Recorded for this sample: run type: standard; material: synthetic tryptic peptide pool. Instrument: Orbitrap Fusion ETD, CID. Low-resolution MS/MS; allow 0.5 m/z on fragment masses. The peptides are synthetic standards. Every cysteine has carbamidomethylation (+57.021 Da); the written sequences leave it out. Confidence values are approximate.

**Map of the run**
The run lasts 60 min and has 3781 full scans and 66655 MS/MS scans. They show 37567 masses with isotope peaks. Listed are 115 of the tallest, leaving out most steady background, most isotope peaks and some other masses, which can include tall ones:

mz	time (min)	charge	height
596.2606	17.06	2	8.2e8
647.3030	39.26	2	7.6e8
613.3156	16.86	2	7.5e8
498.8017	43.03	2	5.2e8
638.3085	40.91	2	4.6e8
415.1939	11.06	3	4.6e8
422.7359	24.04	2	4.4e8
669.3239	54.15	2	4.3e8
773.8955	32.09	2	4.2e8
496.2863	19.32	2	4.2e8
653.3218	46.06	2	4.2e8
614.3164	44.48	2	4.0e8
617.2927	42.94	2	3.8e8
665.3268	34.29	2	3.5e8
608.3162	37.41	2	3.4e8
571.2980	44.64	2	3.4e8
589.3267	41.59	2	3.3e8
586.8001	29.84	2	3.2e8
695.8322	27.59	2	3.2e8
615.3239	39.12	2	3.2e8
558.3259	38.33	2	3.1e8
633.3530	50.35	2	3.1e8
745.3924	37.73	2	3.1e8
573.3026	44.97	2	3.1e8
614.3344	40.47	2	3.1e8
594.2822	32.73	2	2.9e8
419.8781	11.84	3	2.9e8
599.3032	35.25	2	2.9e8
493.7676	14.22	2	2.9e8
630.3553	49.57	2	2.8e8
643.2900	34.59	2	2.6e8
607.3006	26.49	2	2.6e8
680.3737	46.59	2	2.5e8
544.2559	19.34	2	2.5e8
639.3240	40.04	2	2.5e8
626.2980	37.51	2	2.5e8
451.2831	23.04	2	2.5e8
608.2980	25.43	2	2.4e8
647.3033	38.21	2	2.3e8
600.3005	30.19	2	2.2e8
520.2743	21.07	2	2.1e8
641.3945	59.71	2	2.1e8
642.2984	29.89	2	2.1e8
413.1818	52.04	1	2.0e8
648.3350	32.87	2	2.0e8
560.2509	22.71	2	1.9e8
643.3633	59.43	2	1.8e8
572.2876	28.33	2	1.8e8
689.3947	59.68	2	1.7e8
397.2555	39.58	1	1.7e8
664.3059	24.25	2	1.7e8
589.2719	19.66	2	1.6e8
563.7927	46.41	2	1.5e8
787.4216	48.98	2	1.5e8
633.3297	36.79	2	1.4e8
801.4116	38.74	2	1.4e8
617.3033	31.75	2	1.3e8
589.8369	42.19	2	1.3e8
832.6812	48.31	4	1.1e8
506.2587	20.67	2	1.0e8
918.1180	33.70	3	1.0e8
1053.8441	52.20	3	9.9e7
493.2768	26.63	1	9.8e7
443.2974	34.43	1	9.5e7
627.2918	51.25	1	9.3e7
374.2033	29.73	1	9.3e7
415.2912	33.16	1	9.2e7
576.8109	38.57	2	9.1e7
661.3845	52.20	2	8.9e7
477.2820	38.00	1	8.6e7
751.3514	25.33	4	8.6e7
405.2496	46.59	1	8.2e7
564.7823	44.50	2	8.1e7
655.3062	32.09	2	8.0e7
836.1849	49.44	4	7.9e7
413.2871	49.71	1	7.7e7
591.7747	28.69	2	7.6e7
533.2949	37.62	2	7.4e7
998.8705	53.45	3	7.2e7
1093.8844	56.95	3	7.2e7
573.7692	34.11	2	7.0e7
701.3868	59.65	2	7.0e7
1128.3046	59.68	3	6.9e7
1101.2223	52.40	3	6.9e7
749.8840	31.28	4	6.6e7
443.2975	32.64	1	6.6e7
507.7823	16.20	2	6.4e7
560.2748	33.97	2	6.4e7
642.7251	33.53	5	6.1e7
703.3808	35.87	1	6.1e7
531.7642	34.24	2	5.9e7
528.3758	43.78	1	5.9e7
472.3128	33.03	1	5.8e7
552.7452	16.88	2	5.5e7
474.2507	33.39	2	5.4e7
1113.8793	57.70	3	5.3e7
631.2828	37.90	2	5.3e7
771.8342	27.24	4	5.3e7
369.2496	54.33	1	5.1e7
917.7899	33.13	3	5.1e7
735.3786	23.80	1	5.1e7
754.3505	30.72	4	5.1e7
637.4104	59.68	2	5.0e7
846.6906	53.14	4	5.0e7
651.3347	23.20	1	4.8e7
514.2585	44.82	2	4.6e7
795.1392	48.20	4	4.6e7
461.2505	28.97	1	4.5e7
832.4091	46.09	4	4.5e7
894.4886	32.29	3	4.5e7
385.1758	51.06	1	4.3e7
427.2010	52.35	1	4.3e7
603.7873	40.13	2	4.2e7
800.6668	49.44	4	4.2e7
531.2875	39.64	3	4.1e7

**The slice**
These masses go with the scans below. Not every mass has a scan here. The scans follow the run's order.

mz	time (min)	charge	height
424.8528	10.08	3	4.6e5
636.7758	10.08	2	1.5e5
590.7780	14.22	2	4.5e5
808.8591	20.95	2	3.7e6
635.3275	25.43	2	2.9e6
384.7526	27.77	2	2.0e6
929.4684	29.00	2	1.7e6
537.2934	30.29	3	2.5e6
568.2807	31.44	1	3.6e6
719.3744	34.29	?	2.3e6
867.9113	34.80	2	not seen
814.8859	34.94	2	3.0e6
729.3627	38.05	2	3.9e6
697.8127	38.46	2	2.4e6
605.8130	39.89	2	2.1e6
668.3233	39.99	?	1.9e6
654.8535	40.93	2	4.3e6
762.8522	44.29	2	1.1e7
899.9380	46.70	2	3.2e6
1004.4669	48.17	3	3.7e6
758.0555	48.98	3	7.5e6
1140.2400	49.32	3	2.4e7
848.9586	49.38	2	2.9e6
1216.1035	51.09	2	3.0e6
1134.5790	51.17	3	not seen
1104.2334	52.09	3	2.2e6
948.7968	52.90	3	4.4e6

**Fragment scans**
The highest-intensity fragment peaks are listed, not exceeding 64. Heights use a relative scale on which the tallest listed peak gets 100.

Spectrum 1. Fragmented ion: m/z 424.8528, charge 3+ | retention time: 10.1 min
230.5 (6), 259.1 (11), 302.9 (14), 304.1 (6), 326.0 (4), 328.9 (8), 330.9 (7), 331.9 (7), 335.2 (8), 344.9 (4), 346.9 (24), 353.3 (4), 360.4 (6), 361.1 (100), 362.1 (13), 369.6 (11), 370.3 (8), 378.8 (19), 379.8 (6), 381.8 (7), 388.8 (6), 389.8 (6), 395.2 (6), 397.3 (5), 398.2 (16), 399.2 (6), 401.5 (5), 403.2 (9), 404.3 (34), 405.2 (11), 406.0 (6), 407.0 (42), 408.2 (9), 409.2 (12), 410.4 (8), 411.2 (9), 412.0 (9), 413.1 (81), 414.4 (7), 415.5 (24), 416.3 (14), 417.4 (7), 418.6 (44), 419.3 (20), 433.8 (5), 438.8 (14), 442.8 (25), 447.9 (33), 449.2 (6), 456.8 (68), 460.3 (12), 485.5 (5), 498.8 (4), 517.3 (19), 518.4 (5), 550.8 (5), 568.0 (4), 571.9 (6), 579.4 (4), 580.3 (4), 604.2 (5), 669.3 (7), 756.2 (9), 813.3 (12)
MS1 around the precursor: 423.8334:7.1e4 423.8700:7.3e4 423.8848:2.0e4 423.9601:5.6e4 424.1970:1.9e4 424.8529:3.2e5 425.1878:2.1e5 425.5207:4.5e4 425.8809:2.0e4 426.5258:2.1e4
Peak identities:
361.1: y3 +GER
460.3: y4 +V
517.3: y5 +G
259.1: y5^2
604.2: y6 +S
302.9: y6^2
353.3: y7^2 +T
550.8: y10^2 +HEE
669.3: b6
335.2: b6^2
756.2: b7 +S
378.8: b7^2
813.3: b8 +G
407.0: b8^2
456.8: b9^2 +V
369.6: b7-H2O^2
398.2: b8-H2O^2
447.9: b9-H2O^2
362.1: y3+i
518.4: y5+i
Rank 1: GDHEETSGVGER
P(correct): 99%
Competing matches: n/a

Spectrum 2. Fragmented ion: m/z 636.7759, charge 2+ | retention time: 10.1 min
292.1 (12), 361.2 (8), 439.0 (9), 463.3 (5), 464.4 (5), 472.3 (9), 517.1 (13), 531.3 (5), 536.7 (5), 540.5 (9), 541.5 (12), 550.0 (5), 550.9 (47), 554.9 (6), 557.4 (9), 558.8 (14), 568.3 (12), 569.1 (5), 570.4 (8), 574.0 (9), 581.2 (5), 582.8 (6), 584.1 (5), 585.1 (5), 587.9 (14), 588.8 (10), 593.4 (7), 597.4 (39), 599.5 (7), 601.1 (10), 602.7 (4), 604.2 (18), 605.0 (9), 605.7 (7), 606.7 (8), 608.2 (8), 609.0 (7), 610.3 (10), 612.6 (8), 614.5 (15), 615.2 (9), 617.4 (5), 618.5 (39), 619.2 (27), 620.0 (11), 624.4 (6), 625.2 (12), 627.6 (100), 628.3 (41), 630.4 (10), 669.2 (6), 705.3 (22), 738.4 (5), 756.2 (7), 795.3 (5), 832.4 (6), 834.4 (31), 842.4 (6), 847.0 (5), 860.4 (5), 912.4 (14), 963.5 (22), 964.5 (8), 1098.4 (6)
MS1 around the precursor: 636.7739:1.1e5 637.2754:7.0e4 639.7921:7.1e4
The same neutral mass as scan 1, at another charge and at about the same time. The peaks in common include that scan's b6, b7, y3, y5, y6 and y10^2.
Peak identities:
361.2: y3 +GER
517.1: y5 +GV
604.2: y6 +S
705.3: y7 +T
834.4: y8 +E
963.5: y9 +E
550.9: y10^2 +H
439.0: b4
568.3: b5 +E
669.2: b6 +T
756.2: b7 +S
912.4: b9 +GV
1098.4: b11 +GE
292.1: b3-H2O
738.4: b7-H2O
795.3: b8-H2O
627.6: precursor-H2O^2
569.1: b5+i
605.0: y6+i
964.5: y9+i
Rank 1: GDHEETSGVGER
P(correct): 99%
Competing matches: n/a

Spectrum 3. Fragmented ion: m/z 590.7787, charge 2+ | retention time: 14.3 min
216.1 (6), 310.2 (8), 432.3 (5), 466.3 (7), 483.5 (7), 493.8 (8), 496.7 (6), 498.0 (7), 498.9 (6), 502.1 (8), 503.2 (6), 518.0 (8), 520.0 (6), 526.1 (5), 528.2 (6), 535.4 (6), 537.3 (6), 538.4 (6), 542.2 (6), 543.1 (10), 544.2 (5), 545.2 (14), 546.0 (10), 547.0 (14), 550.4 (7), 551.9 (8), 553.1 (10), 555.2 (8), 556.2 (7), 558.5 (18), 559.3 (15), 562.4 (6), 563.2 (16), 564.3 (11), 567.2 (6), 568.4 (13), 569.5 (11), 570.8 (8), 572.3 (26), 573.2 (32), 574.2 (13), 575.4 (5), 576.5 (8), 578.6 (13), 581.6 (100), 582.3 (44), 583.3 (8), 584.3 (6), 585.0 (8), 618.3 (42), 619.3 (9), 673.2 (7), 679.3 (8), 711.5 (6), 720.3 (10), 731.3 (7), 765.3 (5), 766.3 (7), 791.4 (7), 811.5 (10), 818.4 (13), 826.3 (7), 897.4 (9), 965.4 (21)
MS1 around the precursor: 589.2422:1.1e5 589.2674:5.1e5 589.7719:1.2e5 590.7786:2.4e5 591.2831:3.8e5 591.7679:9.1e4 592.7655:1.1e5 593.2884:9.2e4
Peak identities:
618.3: y6
818.4: y8 +SL
965.4: y9 +M(ox)
216.1: b2 +SQ
563.2: b5 +M(ox)SL
545.2: b5-H2O
581.6: precursor-H2O^2
619.3: y6+i
Rank 1: SQM(ox)SLPASSEK
P(correct): 99%
Competing matches: n/a

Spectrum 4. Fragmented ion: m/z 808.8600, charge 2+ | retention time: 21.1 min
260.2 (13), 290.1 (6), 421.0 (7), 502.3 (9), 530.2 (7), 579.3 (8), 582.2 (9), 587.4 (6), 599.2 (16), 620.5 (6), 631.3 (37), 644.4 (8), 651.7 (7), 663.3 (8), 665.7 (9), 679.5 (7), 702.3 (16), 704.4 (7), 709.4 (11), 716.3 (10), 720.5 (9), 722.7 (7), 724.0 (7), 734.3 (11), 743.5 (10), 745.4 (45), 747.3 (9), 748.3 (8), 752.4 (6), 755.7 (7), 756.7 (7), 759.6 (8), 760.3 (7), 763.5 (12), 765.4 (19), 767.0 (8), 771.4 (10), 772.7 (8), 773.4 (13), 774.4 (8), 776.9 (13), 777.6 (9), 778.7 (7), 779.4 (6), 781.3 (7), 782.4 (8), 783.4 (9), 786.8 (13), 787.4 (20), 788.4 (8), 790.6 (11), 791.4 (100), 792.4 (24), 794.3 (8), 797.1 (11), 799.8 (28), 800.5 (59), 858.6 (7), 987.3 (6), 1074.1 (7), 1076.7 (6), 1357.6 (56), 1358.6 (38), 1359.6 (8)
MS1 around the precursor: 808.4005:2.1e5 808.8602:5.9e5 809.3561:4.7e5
Peak identities:
260.2: y3 +PSG
787.4: y8
858.6: y9 +A
773.4: y16^2
1357.6: b14
679.5: b14^2
771.4: b16^2 +PS
631.3: y6 or b7
799.8: precursor-H2O^2
788.4: y8+i
1358.6: b14+i
Rank 1: AACAEAGQAGVHAYPSG
P(correct): 55%
Competing matches: MKTCEDPRPPNGQS (confidence 5%)
Another sequence also explains some of the peaks.

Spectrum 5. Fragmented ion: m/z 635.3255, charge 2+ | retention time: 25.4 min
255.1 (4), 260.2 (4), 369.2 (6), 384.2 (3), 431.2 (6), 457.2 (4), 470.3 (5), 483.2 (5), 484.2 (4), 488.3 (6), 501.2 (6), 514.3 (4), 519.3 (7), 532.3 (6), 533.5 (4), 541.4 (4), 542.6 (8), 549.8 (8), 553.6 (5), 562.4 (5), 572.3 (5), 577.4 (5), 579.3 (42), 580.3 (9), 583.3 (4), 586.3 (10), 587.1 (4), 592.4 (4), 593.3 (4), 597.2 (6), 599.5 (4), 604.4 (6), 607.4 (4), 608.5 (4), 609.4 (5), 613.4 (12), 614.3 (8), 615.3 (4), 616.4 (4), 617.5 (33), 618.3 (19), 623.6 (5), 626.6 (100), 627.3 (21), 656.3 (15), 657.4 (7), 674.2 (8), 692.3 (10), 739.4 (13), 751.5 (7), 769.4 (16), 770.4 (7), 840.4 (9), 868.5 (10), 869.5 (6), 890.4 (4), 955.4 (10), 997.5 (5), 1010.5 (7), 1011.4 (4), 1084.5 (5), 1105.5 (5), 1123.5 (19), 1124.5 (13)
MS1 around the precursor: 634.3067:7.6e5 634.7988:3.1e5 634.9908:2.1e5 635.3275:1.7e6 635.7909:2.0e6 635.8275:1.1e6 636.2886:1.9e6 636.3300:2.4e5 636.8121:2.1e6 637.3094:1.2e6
Peak identities:
260.2: y2 +LQ
519.3: y5 +TGT
656.3: y6 +H
769.4: y7 +I
868.5: y8 +V
997.5: y9 +E
549.8: y10^2 +T
501.2: b5
614.3: b6 +I
1010.5: b10
1123.5: b11 +L
255.1: b3-H2O
384.2: b4-H2O
483.2: b5-H2O
597.2: b6-NH3
1105.5: b11-H2O
586.3: a6
626.6: precursor-H2O^2
615.3: b6+i
657.4: y6+i
770.4: y7+i
869.5: y8+i
1011.4: b10+i
1124.5: b11+i
Rank 1: GNTEVIHTGTLQ
P(correct): 99%
Competing matches: n/a

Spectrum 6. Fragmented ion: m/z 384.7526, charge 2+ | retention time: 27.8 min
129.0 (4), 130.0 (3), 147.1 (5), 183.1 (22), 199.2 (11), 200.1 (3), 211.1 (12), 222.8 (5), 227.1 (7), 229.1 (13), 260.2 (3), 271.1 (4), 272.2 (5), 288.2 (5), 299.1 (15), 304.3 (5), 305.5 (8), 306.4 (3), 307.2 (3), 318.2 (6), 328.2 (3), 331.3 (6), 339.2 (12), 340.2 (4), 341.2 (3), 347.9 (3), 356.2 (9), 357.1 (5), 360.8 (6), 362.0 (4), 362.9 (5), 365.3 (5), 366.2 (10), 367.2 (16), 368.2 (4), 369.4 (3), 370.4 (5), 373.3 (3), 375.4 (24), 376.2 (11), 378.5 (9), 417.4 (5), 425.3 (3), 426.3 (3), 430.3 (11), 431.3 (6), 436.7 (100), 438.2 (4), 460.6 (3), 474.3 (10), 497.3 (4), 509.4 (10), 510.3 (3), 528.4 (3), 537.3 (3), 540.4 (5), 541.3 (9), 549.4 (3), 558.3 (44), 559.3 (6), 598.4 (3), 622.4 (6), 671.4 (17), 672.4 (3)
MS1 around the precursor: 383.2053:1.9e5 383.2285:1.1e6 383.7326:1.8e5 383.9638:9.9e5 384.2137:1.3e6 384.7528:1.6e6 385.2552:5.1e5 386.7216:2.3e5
Peak identities:
147.1: y1 +K
260.2: y2 +I
331.3: y3 +A
430.3: y4 +V
558.3: y5 +Q
671.4: y6 +L
211.1: b2 +PL
339.2: b3 +Q
438.2: b4 +V
509.4: b5 +A
622.4: b6 +I
541.3: y5-NH3
183.1: a2
510.3: b5+i
559.3: y5+i
672.4: y6+i
Rank 1: PLQVAIK
P(correct): 99%
Competing matches: n/a

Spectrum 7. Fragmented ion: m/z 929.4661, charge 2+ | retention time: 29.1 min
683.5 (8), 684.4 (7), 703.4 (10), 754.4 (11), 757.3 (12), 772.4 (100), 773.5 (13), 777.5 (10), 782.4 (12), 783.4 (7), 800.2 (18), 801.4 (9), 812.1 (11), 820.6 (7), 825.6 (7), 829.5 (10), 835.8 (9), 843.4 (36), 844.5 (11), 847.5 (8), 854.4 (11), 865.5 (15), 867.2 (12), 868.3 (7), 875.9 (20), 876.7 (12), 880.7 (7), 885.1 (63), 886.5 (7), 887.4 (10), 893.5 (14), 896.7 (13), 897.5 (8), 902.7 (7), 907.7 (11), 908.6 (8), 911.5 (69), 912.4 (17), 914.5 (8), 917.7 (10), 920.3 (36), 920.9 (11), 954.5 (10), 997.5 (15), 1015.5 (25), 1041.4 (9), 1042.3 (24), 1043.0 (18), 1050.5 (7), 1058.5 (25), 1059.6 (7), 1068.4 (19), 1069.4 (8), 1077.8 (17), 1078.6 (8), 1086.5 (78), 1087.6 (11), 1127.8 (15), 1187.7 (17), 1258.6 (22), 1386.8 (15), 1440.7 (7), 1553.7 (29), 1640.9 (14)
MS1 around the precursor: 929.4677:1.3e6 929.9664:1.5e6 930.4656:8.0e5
Peak identities:
772.4: y7
843.4: y8 +A
1058.5: y10 +SQ
1187.7: y11 +E
1258.6: y12 +A
1386.8: y13 +Q
887.4: b9
1015.5: b10 +Q
1086.5: b11 +A
1440.7: b14 +PKE
1553.7: b15 +L
1640.9: b16 +S
885.1: b17^2 +Q
754.4: y7-H2O
825.6: y8-H2O
954.5: y9-NH3
782.4: b8-H2O
997.5: b10-H2O
1068.4: b11-H2O
920.3: precursor-H2O^2
773.5: y7+i
844.5: y8+i
1059.6: y10+i
1087.6: b11+i
Rank 1: TGEALQAESQAPKELSQA
P(correct): 99%
Competing matches: n/a

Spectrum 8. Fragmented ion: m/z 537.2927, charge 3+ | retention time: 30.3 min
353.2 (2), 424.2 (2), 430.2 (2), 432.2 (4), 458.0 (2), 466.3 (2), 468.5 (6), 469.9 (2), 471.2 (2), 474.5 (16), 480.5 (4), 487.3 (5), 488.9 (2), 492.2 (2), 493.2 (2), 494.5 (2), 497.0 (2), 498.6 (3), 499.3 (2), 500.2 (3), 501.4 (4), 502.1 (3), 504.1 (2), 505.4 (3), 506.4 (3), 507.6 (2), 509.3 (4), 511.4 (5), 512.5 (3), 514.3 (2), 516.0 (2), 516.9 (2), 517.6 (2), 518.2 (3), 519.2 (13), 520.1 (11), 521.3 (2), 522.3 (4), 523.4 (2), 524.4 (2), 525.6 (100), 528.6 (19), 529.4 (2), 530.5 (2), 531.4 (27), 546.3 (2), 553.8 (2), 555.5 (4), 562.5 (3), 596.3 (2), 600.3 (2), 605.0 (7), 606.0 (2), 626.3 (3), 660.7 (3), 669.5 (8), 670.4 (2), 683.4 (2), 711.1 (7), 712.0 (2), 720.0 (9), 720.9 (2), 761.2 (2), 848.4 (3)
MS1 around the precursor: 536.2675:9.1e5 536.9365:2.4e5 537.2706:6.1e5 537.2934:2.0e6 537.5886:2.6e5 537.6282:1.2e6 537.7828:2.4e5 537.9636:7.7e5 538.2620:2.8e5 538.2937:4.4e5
Peak identities:
487.3: y4
720.0: y13^2
501.4: b5
474.5: y13-H2O^3
531.4: precursor-H2O^3
Rank 1: GNTEVIHTGTLQRLA
P(correct): 99%
Competing matches: n/a

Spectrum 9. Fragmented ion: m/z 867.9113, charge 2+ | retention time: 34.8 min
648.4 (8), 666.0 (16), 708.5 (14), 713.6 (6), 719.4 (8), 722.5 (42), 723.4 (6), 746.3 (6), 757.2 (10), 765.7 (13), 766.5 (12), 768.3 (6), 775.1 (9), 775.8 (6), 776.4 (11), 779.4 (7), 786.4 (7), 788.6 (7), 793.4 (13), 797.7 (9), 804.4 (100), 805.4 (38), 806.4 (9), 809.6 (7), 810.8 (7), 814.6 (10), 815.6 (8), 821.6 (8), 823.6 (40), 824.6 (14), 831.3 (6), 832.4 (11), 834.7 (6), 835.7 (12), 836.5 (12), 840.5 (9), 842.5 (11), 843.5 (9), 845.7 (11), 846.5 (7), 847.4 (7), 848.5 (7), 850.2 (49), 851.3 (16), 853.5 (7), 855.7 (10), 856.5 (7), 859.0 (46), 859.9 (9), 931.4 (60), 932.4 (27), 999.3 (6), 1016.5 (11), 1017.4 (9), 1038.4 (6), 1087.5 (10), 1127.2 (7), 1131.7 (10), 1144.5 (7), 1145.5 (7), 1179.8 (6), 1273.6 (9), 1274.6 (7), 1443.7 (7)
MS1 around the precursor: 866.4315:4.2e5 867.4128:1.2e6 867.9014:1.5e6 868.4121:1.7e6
Peak identities:
719.4: y7
931.4: y9 +PD
1087.5: y11 +GV
775.1: y16^2
648.4: b6
804.4: b8 +GV
1016.5: b10 +PD
1144.5: b11 +Q
1273.6: b12 +E
666.0: b13^2 +G
1443.7: b14 +I
722.5: b14^2
823.6: b16^2 +SD
786.4: b8-H2O
776.4: a8
859.0: precursor-H2O^2
805.4: b8+i
932.4: y9+i
1017.4: b10+i
1274.6: b12+i
Rank 1: WPHGAVGVPDQEGISDA
P(correct): 99%
Competing matches: n/a

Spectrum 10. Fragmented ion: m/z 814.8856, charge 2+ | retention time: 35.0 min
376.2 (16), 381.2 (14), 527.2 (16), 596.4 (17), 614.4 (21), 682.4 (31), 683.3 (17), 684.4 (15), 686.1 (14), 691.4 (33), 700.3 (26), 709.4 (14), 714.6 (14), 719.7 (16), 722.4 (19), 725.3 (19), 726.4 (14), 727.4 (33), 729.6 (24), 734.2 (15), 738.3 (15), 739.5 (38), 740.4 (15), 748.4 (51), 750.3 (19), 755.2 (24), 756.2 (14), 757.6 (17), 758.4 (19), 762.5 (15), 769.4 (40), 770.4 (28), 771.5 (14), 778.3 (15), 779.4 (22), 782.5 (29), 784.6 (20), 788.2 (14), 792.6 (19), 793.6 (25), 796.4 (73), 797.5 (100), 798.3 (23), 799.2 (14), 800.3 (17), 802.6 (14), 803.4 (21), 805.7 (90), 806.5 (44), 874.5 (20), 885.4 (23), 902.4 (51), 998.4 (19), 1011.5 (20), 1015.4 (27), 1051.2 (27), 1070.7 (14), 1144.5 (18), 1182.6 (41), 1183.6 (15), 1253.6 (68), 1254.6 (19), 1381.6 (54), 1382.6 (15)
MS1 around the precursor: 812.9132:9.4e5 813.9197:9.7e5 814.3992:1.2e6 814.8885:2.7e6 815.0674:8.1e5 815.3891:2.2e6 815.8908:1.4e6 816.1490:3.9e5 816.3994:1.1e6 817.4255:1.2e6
Peak identities:
376.2: y3 +QND
755.2: y7
902.4: y8 +F
1015.4: y9 +I
1144.5: y10 +E
779.4: y15^2
614.4: b7
727.4: b8 +I
874.5: b9 +F
1011.5: b10 +H
1182.6: b12 +GN
1253.6: b13 +A
1381.6: b14 +Q
691.4: b14^2
748.4: b15^2 +N
998.4: y9-NH3
709.4: b8-H2O
805.7: precursor-H2O^2
756.2: y7+i
1183.6: b12+i
1254.6: b13+i
1382.6: b14+i
Rank 1: AISAAAEIFHGNAQND
P(correct): 99%
Competing matches: n/a

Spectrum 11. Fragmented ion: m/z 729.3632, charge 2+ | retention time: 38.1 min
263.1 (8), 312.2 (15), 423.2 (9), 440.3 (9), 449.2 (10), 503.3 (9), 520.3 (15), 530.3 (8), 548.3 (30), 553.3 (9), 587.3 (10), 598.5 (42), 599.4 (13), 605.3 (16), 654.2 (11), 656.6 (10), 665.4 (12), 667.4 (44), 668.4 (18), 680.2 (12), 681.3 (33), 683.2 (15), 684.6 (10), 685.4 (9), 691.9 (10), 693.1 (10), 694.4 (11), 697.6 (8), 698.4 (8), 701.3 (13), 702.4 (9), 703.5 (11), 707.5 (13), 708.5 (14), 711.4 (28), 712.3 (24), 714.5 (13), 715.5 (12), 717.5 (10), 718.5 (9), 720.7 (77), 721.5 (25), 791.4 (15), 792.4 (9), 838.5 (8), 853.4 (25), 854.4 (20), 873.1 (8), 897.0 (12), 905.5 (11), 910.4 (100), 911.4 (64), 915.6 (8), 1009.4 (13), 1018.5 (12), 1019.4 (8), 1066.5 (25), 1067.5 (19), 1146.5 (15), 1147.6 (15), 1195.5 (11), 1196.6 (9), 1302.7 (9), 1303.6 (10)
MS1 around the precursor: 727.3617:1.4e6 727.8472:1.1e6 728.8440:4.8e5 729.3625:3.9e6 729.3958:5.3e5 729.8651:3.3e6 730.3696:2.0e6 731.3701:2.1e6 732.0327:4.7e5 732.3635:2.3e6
Peak identities:
312.2: y3 +GVH
440.3: y4 +Q
553.3: y5 +I
667.4: y6 +N
853.4: y7 +W
910.4: y8 +G
1009.4: y9 +V
1066.5: y10 +G
1195.5: y11 +E
598.5: y11^2
263.1: b2 +VY
449.2: b4 +EG
548.3: b5 +V
605.3: b6 +G
791.4: b7 +W
905.5: b8 +N
1018.5: b9 +I
1146.5: b10 +Q
1302.7: b12 +GV
423.2: y4-NH3
530.3: b5-H2O
587.3: b6-H2O
520.3: a5
720.7: precursor-H2O^2
668.4: y6+i
792.4: b7+i
911.4: y8+i
1019.4: b9+i
1067.5: y10+i
1196.6: y11+i
Rank 1: VYEGVGWNIQGVH
P(correct): 99%
Competing matches: n/a

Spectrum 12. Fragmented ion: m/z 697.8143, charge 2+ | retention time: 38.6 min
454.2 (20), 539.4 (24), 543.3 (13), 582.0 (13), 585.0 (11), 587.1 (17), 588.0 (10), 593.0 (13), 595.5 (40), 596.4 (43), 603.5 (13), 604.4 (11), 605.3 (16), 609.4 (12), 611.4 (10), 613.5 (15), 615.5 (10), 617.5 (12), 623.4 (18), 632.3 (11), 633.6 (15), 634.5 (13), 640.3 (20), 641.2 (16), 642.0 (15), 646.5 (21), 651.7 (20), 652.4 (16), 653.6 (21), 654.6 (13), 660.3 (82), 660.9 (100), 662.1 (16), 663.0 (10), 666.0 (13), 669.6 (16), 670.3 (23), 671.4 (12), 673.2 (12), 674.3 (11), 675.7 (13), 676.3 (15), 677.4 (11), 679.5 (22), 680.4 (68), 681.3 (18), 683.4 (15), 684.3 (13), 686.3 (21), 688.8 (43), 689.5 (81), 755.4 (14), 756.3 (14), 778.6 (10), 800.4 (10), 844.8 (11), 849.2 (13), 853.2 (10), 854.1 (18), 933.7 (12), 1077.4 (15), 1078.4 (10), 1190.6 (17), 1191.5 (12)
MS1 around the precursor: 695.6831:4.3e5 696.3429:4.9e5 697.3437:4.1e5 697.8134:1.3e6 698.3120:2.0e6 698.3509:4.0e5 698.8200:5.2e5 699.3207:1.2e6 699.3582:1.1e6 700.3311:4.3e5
Peak identities:
543.3: y5
640.3: y6 +P
800.4: y7 +C
595.5: b4
755.4: b5 +C
1077.4: b8 +PPQ
1190.6: b9 +L
660.3: b10^2 +E
688.8: precursor-H2O^2
1078.4: b8+i
1191.5: b9+i
Rank 1: FYFHCPPQLEG
P(correct): 99%
Competing matches: n/a

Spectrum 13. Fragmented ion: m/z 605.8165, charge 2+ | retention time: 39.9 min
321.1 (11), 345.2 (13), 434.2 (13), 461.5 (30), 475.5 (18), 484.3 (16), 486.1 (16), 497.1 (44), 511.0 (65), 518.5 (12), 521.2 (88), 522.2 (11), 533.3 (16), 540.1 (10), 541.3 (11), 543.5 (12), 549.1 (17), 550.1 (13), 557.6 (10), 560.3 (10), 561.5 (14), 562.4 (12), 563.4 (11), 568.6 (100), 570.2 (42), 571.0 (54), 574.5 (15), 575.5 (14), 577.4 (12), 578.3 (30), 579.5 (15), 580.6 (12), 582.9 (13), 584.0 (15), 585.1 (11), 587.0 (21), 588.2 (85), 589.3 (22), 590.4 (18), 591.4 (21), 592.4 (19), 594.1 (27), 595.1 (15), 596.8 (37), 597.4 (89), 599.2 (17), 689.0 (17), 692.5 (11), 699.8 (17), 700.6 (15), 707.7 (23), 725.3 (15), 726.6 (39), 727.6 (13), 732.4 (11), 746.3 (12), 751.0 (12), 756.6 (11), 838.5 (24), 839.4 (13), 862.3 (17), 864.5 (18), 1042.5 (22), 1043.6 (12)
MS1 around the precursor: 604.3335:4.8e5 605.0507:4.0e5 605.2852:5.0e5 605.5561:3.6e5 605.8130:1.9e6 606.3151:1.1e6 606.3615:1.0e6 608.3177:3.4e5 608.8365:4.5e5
Peak identities:
484.3: y5
725.3: y7 +QL
838.5: y8 +L
1042.5: y10 +GF
570.2: y11^2 +P
486.1: b5
864.5: b8 +QLH
461.5: b9^2 +G
511.0: b10^2 +V
568.6: b11^2 +D
345.2: a4
596.8: precursor-H2O^2
839.4: y8+i
1043.6: y10+i
Rank 1: APGFLQLHGVDG
P(correct): 99%
Competing matches: n/a

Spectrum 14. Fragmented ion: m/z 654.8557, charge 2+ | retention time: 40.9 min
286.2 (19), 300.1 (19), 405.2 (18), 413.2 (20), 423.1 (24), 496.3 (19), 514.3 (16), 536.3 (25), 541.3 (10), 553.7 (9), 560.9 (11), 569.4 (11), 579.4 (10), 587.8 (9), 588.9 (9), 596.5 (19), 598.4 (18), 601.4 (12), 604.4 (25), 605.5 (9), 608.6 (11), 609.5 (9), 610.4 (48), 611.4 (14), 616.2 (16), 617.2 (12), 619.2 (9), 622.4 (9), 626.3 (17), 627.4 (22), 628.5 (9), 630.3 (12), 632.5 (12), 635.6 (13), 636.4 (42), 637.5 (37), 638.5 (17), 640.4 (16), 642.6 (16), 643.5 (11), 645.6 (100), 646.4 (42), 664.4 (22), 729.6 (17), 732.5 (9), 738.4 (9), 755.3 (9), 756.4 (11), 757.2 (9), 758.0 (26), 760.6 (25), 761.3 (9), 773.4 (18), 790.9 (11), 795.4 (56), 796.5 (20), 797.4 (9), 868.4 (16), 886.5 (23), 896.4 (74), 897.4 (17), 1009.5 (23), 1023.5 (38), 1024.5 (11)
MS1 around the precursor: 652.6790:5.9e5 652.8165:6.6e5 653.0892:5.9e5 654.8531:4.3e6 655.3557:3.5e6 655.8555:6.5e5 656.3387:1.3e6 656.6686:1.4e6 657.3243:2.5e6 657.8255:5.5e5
Peak identities:
286.2: y3 +PVA
423.1: y4 +H
536.3: y5 +L
664.4: y6 +Q
795.4: y7 +M
896.4: y8 +T
1009.5: y9 +L
598.4: y11^2 +GE
300.1: b3 +LGE
413.2: b4 +L
514.3: b5 +T
773.4: b7 +MQ
886.5: b8 +L
1023.5: b9 +H
610.4: b11^2 +PV
405.2: y4-H2O
496.3: b5-H2O
756.4: b7-NH3
645.6: precursor-H2O^2
796.5: y7+i
897.4: y8+i
1024.5: b9+i
Rank 1: LGELTMQLHPVA
P(correct): 99%
Competing matches: n/a

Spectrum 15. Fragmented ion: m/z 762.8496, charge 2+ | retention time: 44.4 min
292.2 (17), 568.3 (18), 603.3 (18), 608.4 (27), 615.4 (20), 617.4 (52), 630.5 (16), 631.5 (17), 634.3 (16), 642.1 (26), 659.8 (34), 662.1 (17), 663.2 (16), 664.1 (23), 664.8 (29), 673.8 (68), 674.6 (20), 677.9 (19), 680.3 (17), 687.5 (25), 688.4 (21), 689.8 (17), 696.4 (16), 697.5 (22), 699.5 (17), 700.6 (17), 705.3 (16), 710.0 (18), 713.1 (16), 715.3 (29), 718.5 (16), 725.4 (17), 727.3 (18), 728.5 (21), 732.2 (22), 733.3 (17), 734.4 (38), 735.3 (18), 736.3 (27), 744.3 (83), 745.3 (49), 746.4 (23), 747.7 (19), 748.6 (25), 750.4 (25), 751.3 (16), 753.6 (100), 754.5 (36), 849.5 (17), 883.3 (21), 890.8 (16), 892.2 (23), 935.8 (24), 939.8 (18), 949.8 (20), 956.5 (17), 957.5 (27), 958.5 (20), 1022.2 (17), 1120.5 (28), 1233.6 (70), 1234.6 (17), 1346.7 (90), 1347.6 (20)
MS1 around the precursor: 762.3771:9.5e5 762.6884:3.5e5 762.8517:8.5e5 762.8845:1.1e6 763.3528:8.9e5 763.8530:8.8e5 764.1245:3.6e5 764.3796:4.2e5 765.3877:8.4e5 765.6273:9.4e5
Peak identities:
292.2: y2 +LC
568.3: y4 +YL
715.3: y5 +F
883.3: y7 +PA
634.3: y10^2 +CSH
677.9: y11^2 +S
642.1: b6
957.5: b9 +PAF
1120.5: b10 +Y
1233.6: b11 +L
617.4: b11^2
1346.7: b12 +L
673.8: b12^2
753.6: precursor-H2O^2
958.5: b9+i
1234.6: b11+i
1347.6: b12+i
Rank 1: LGSCSHPAFYLLC
P(correct): 99%
Competing matches: n/a

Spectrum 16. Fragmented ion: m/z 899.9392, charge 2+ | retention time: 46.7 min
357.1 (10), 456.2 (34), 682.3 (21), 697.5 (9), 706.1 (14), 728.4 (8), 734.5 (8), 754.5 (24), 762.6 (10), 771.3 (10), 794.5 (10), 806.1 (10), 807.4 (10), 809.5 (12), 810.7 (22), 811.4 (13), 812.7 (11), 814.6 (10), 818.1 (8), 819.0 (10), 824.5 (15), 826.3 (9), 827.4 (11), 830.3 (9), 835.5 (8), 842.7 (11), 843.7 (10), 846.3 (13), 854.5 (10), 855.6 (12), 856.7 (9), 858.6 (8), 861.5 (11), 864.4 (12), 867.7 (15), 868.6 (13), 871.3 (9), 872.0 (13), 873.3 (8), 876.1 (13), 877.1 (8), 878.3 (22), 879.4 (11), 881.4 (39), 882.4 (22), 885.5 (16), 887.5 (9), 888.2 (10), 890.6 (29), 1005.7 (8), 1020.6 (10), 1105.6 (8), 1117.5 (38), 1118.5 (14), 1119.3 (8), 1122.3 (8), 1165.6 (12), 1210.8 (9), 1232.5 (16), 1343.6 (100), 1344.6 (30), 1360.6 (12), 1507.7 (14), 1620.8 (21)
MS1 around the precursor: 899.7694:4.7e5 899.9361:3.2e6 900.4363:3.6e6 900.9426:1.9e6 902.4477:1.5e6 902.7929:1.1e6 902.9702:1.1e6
Peak identities:
809.5: y6
1020.6: y8 +NP
1117.5: y9 +P
1343.6: y11 +PE
357.1: b4
456.2: b5 +V
682.3: b7 +PE
1232.5: b12
1360.6: b13 +Q
1507.7: b14 +F
1620.8: b15 +I
1118.5: y9+i
1344.6: y11+i
Rank 1: VAEGVPEPNPELQFIC
P(correct): 99%
Competing matches: n/a

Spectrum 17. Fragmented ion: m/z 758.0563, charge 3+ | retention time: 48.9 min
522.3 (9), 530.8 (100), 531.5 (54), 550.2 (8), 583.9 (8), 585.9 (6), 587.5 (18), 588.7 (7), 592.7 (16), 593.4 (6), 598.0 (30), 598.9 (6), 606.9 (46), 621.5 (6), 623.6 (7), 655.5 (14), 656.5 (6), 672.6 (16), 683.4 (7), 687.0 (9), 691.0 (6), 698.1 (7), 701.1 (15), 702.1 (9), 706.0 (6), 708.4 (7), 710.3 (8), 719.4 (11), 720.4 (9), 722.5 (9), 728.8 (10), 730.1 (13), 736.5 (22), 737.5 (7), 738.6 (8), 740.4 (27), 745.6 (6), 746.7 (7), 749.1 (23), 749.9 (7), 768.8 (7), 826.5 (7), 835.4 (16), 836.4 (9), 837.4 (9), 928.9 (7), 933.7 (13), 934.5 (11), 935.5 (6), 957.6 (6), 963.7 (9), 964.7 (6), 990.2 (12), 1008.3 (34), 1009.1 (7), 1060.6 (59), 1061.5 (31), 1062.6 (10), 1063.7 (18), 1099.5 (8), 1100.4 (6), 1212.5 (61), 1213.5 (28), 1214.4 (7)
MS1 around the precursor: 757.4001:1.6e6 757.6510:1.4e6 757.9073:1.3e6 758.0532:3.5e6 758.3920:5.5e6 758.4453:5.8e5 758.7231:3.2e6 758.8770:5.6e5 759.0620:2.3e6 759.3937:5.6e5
Peak identities:
621.5: y5
736.5: y6 +D
835.4: y7 +V
1060.6: y9 +PQ
530.8: y9^2
587.5: y10^2 +L
1008.3: y17^2
672.6: y17^3
1099.5: b10
550.2: b10^2
1212.5: b11 +L
606.9: b11^2
655.5: b12^2 +P
719.4: b13^2 +Q
826.5: b15^2 +VD
933.7: b17^2 +TI
990.2: b18^2 +L
1063.7: b19^2 +F
598.0: b11-H2O^2
737.5: y6+i
836.4: y7+i
1061.5: y9+i
1100.4: b10+i
1213.5: b11+i
Rank 1: GSLPEDHFSELPQVDTILFK
P(correct): 99%
Competing matches: n/a

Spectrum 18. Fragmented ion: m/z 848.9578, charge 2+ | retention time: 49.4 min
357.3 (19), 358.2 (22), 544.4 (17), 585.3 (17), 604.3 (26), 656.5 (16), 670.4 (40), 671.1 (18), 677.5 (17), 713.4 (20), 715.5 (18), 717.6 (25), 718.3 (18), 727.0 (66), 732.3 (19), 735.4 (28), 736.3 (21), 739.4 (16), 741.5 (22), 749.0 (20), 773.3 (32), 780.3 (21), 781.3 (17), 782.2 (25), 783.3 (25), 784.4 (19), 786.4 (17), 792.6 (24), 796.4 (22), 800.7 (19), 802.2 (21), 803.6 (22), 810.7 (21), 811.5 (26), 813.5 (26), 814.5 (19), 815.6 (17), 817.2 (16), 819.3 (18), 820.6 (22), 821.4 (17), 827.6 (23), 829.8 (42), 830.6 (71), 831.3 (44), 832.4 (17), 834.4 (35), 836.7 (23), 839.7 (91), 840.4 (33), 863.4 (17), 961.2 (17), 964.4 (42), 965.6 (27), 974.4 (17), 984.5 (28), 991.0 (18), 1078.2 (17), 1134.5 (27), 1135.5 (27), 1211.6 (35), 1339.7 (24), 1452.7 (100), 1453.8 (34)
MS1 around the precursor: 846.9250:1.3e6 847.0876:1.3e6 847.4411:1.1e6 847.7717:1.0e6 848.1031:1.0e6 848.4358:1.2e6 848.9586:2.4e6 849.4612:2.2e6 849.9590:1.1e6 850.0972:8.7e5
Peak identities:
358.2: y3 +LPE
585.3: y6 +VGA
656.5: y7 +A
713.4: y8 +G
813.5: y16^2
984.5: b9
1211.6: b12 +GAV
1339.7: b14 +GA
670.4: b14^2
1452.7: b15 +L
727.0: b15^2
741.5: b7-NH3
839.7: precursor-H2O^2
1453.8: b15+i
Rank 1: ADRMVGQILGAVGALPE
P(correct): 90%
Competing matches: n/a

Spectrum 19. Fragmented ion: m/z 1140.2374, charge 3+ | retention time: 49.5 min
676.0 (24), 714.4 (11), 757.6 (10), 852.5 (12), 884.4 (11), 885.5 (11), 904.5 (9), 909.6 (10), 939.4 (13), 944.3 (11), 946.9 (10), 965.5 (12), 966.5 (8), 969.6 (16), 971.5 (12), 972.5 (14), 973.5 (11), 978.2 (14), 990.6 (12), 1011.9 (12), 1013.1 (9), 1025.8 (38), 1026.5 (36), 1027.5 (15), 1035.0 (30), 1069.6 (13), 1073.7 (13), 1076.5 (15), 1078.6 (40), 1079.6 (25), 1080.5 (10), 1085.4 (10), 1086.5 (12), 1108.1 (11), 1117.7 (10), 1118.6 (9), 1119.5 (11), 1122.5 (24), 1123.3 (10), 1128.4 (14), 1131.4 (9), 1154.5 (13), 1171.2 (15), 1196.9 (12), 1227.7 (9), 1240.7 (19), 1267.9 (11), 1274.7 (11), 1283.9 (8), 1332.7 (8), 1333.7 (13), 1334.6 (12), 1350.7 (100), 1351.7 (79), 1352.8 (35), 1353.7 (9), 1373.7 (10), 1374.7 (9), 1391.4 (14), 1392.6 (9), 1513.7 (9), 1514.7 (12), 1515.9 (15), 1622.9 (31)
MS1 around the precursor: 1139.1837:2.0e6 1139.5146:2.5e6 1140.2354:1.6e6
Peak identities: nothing assigned
Rank 1: unassigned

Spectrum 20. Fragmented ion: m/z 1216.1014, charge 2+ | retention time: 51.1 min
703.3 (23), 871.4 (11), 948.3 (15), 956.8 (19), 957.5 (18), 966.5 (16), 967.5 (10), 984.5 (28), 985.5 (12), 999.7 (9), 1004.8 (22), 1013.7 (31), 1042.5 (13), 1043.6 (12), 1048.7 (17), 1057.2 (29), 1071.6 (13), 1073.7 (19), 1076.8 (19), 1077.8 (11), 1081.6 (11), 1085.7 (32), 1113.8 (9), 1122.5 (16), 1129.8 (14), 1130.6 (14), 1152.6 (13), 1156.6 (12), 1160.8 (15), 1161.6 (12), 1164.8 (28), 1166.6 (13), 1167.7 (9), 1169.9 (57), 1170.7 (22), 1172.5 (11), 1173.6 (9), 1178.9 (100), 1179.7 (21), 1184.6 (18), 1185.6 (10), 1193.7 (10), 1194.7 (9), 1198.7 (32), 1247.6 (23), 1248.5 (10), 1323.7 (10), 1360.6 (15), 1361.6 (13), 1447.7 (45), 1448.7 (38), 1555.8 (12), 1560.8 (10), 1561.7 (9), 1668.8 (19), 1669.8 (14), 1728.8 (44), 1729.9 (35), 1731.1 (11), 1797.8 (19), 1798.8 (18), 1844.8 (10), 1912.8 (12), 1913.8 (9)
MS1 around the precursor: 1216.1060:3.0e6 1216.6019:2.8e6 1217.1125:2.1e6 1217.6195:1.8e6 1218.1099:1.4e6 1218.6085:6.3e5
Peak identities:
1247.6: y11
1360.6: y12 +L
1447.7: y13 +S
1560.8: y14 +L
1728.8: y16 +PA
1073.7: y20^2
703.3: b7
871.4: b9 +PA
984.5: b10 +L
1071.6: b11 +S
1184.6: b12 +L
1555.8: b15 +KEN
1668.8: b16 +L
1797.8: b17 +E
1912.8: b18 +D
1013.7: b19^2 +I
1057.2: b20^2 +S
1085.7: b21^2 +G
1178.9: b22^2 +W
966.5: b10-H2O
1166.6: b12-H2O
1156.6: a12 or y22-H2O^2
985.5: b10+i
1167.7: b12-H2O+i
1185.6: b12+i
1248.5: y11+i
1361.6: y12+i
1448.7: y13+i
1561.7: y14+i
1669.8: b16+i
1729.9: y16+i
1798.8: b17+i
1913.8: b18+i
Rank 1: TALSSQDPALSLKENLEDISGWG
P(correct): 99%
Competing matches: n/a

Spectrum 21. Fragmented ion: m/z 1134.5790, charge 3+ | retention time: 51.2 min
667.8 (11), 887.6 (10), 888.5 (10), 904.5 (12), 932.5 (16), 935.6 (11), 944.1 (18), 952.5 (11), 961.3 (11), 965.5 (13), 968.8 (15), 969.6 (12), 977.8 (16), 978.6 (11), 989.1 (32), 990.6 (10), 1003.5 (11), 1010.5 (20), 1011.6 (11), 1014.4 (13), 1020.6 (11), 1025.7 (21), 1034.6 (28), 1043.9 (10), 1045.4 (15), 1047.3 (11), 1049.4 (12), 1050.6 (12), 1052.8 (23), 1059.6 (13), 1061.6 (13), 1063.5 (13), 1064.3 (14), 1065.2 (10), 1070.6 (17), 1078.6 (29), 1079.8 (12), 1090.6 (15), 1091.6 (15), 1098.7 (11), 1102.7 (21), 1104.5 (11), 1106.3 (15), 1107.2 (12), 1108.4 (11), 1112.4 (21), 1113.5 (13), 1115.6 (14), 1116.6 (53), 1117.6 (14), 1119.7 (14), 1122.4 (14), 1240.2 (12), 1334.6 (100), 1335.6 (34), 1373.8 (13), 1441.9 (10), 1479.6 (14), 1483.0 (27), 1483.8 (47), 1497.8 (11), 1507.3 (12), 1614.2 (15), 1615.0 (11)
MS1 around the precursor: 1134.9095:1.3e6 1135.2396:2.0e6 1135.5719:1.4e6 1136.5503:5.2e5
Peak identities:
1010.5: y9
1334.6: y12 +PVQ
1497.8: y13 +Y
1064.3: y19^2
965.5: b7
1078.6: b8 +L
1373.8: b11 +PVV
1034.6: b17^2
1240.2: b21^2
1441.9: b25^2
1507.3: b26^2 +M
1061.6: b8-NH3
1025.7: b17-H2O^2
1614.2: b28^2 or y28-H2O^2
1011.6: y9+i
1079.8: b8+i
1335.6: y12+i
Rank 1: RQQELYFLPVVIEDSSYPVQSSTNTMTIR
P(correct): 90%
Competing matches: n/a

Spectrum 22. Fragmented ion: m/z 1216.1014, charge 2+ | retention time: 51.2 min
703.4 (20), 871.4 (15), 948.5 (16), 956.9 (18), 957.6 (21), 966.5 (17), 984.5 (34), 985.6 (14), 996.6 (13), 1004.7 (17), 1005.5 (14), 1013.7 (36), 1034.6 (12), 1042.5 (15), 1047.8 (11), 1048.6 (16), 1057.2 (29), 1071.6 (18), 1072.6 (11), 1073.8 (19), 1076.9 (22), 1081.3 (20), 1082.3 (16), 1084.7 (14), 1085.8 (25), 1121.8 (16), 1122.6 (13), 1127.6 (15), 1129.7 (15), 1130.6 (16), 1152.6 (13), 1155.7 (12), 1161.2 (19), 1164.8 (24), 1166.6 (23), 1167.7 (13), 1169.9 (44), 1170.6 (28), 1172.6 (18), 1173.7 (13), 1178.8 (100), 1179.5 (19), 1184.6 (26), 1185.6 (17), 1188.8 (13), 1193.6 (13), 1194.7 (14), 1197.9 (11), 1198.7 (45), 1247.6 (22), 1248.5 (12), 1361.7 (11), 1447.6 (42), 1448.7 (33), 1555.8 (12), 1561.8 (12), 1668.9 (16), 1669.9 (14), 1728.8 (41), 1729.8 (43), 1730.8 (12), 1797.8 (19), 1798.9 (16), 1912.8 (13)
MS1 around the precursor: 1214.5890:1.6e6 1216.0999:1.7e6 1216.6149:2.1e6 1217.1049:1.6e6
The same precursor as scan 20 and at about the same time. Recurring here: scan 20's b17, b18, b19^2, b22^2, y11, y13, y16 and y20^2.
Peak identities:
1247.6: y11
1447.6: y13 +SL
1728.8: y16 +PAL
1073.8: y20^2
703.4: b7
871.4: b9 +PA
984.5: b10 +L
1071.6: b11 +S
1184.6: b12 +L
1555.8: b15 +KEN
1668.9: b16 +L
1797.8: b17 +E
1912.8: b18 +D
1013.7: b19^2 +I
1178.8: b22^2 +SGW
966.5: b10-H2O
1166.6: b12-H2O
985.6: b10+i
1072.6: b11+i
1167.7: b12-H2O+i
1185.6: b12+i
1248.5: y11+i
1448.7: y13+i
1669.9: b16+i
1729.8: y16+i
1798.9: b17+i
Rank 1: TALSSQDPALSLKENLEDISGWG
P(correct): 99%
Competing matches: n/a

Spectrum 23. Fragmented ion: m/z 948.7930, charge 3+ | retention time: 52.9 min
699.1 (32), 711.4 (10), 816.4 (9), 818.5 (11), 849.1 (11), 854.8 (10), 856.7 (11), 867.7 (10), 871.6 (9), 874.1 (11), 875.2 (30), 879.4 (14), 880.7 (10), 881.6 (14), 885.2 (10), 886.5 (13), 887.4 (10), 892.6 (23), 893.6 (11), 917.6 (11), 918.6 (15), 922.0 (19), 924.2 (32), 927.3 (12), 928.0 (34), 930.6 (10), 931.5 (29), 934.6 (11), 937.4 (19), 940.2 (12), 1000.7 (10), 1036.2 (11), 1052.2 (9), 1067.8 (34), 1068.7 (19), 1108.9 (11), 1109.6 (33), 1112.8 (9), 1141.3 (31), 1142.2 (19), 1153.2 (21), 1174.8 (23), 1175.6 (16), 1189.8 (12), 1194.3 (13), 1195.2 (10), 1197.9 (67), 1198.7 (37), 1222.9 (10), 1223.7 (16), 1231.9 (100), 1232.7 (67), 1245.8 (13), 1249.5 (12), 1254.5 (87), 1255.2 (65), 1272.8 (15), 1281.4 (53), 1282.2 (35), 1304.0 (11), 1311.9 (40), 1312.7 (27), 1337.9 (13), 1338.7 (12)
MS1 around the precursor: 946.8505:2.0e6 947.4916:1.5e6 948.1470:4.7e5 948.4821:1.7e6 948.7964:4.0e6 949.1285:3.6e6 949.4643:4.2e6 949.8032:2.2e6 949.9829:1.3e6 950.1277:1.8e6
Peak identities:
711.4: y6
881.6: y8 +VA
1174.8: y20^2
1231.9: y21^2 +N
1281.4: y22^2 +V
1337.9: y23^2 +L
1067.8: b19^2
1141.3: b20^2 +F
1197.9: b21^2 +L
1254.5: b22^2 +L
1311.9: b23^2 +D
875.2: b23^3
Rank 1: GILVNMDNNIIQHYSNHVAFLLDM(ox)G
P(correct): 90%
Competing matches: n/a

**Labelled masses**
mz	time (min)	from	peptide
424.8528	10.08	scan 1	GDHEETSGVGER
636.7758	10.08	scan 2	GDHEETSGVGER
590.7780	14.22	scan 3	SQM(ox)SLPASSEK
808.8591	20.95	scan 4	AACAEAGQAGVHAYPSG (uncertain)
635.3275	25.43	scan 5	GNTEVIHTGTLQ
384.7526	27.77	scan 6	PLQVAIK
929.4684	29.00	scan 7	TGEALQAESQAPKELSQA
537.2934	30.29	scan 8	GNTEVIHTGTLQRLA
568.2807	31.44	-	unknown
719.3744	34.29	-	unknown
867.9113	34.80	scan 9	WPHGAVGVPDQEGISDA
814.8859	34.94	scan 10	AISAAAEIFHGNAQND
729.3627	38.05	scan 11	VYEGVGWNIQGVH
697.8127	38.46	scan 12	FYFHCPPQLEG
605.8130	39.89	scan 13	APGFLQLHGVDG
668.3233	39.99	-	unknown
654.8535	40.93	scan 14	LGELTMQLHPVA
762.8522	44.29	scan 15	LGSCSHPAFYLLC
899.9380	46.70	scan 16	VAEGVPEPNPELQFIC
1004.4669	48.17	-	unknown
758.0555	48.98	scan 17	GSLPEDHFSELPQVDTILFK
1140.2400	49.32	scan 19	unknown
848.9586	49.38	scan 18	ADRMVGQILGAVGALPE
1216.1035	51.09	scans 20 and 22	TALSSQDPALSLKENLEDISGWG
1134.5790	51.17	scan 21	RQQELYFLPVVIEDSSYPVQSSTNTMTIR
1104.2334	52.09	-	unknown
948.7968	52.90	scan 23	GILVNMDNNIIQHYSNHVAFLLDM(ox)G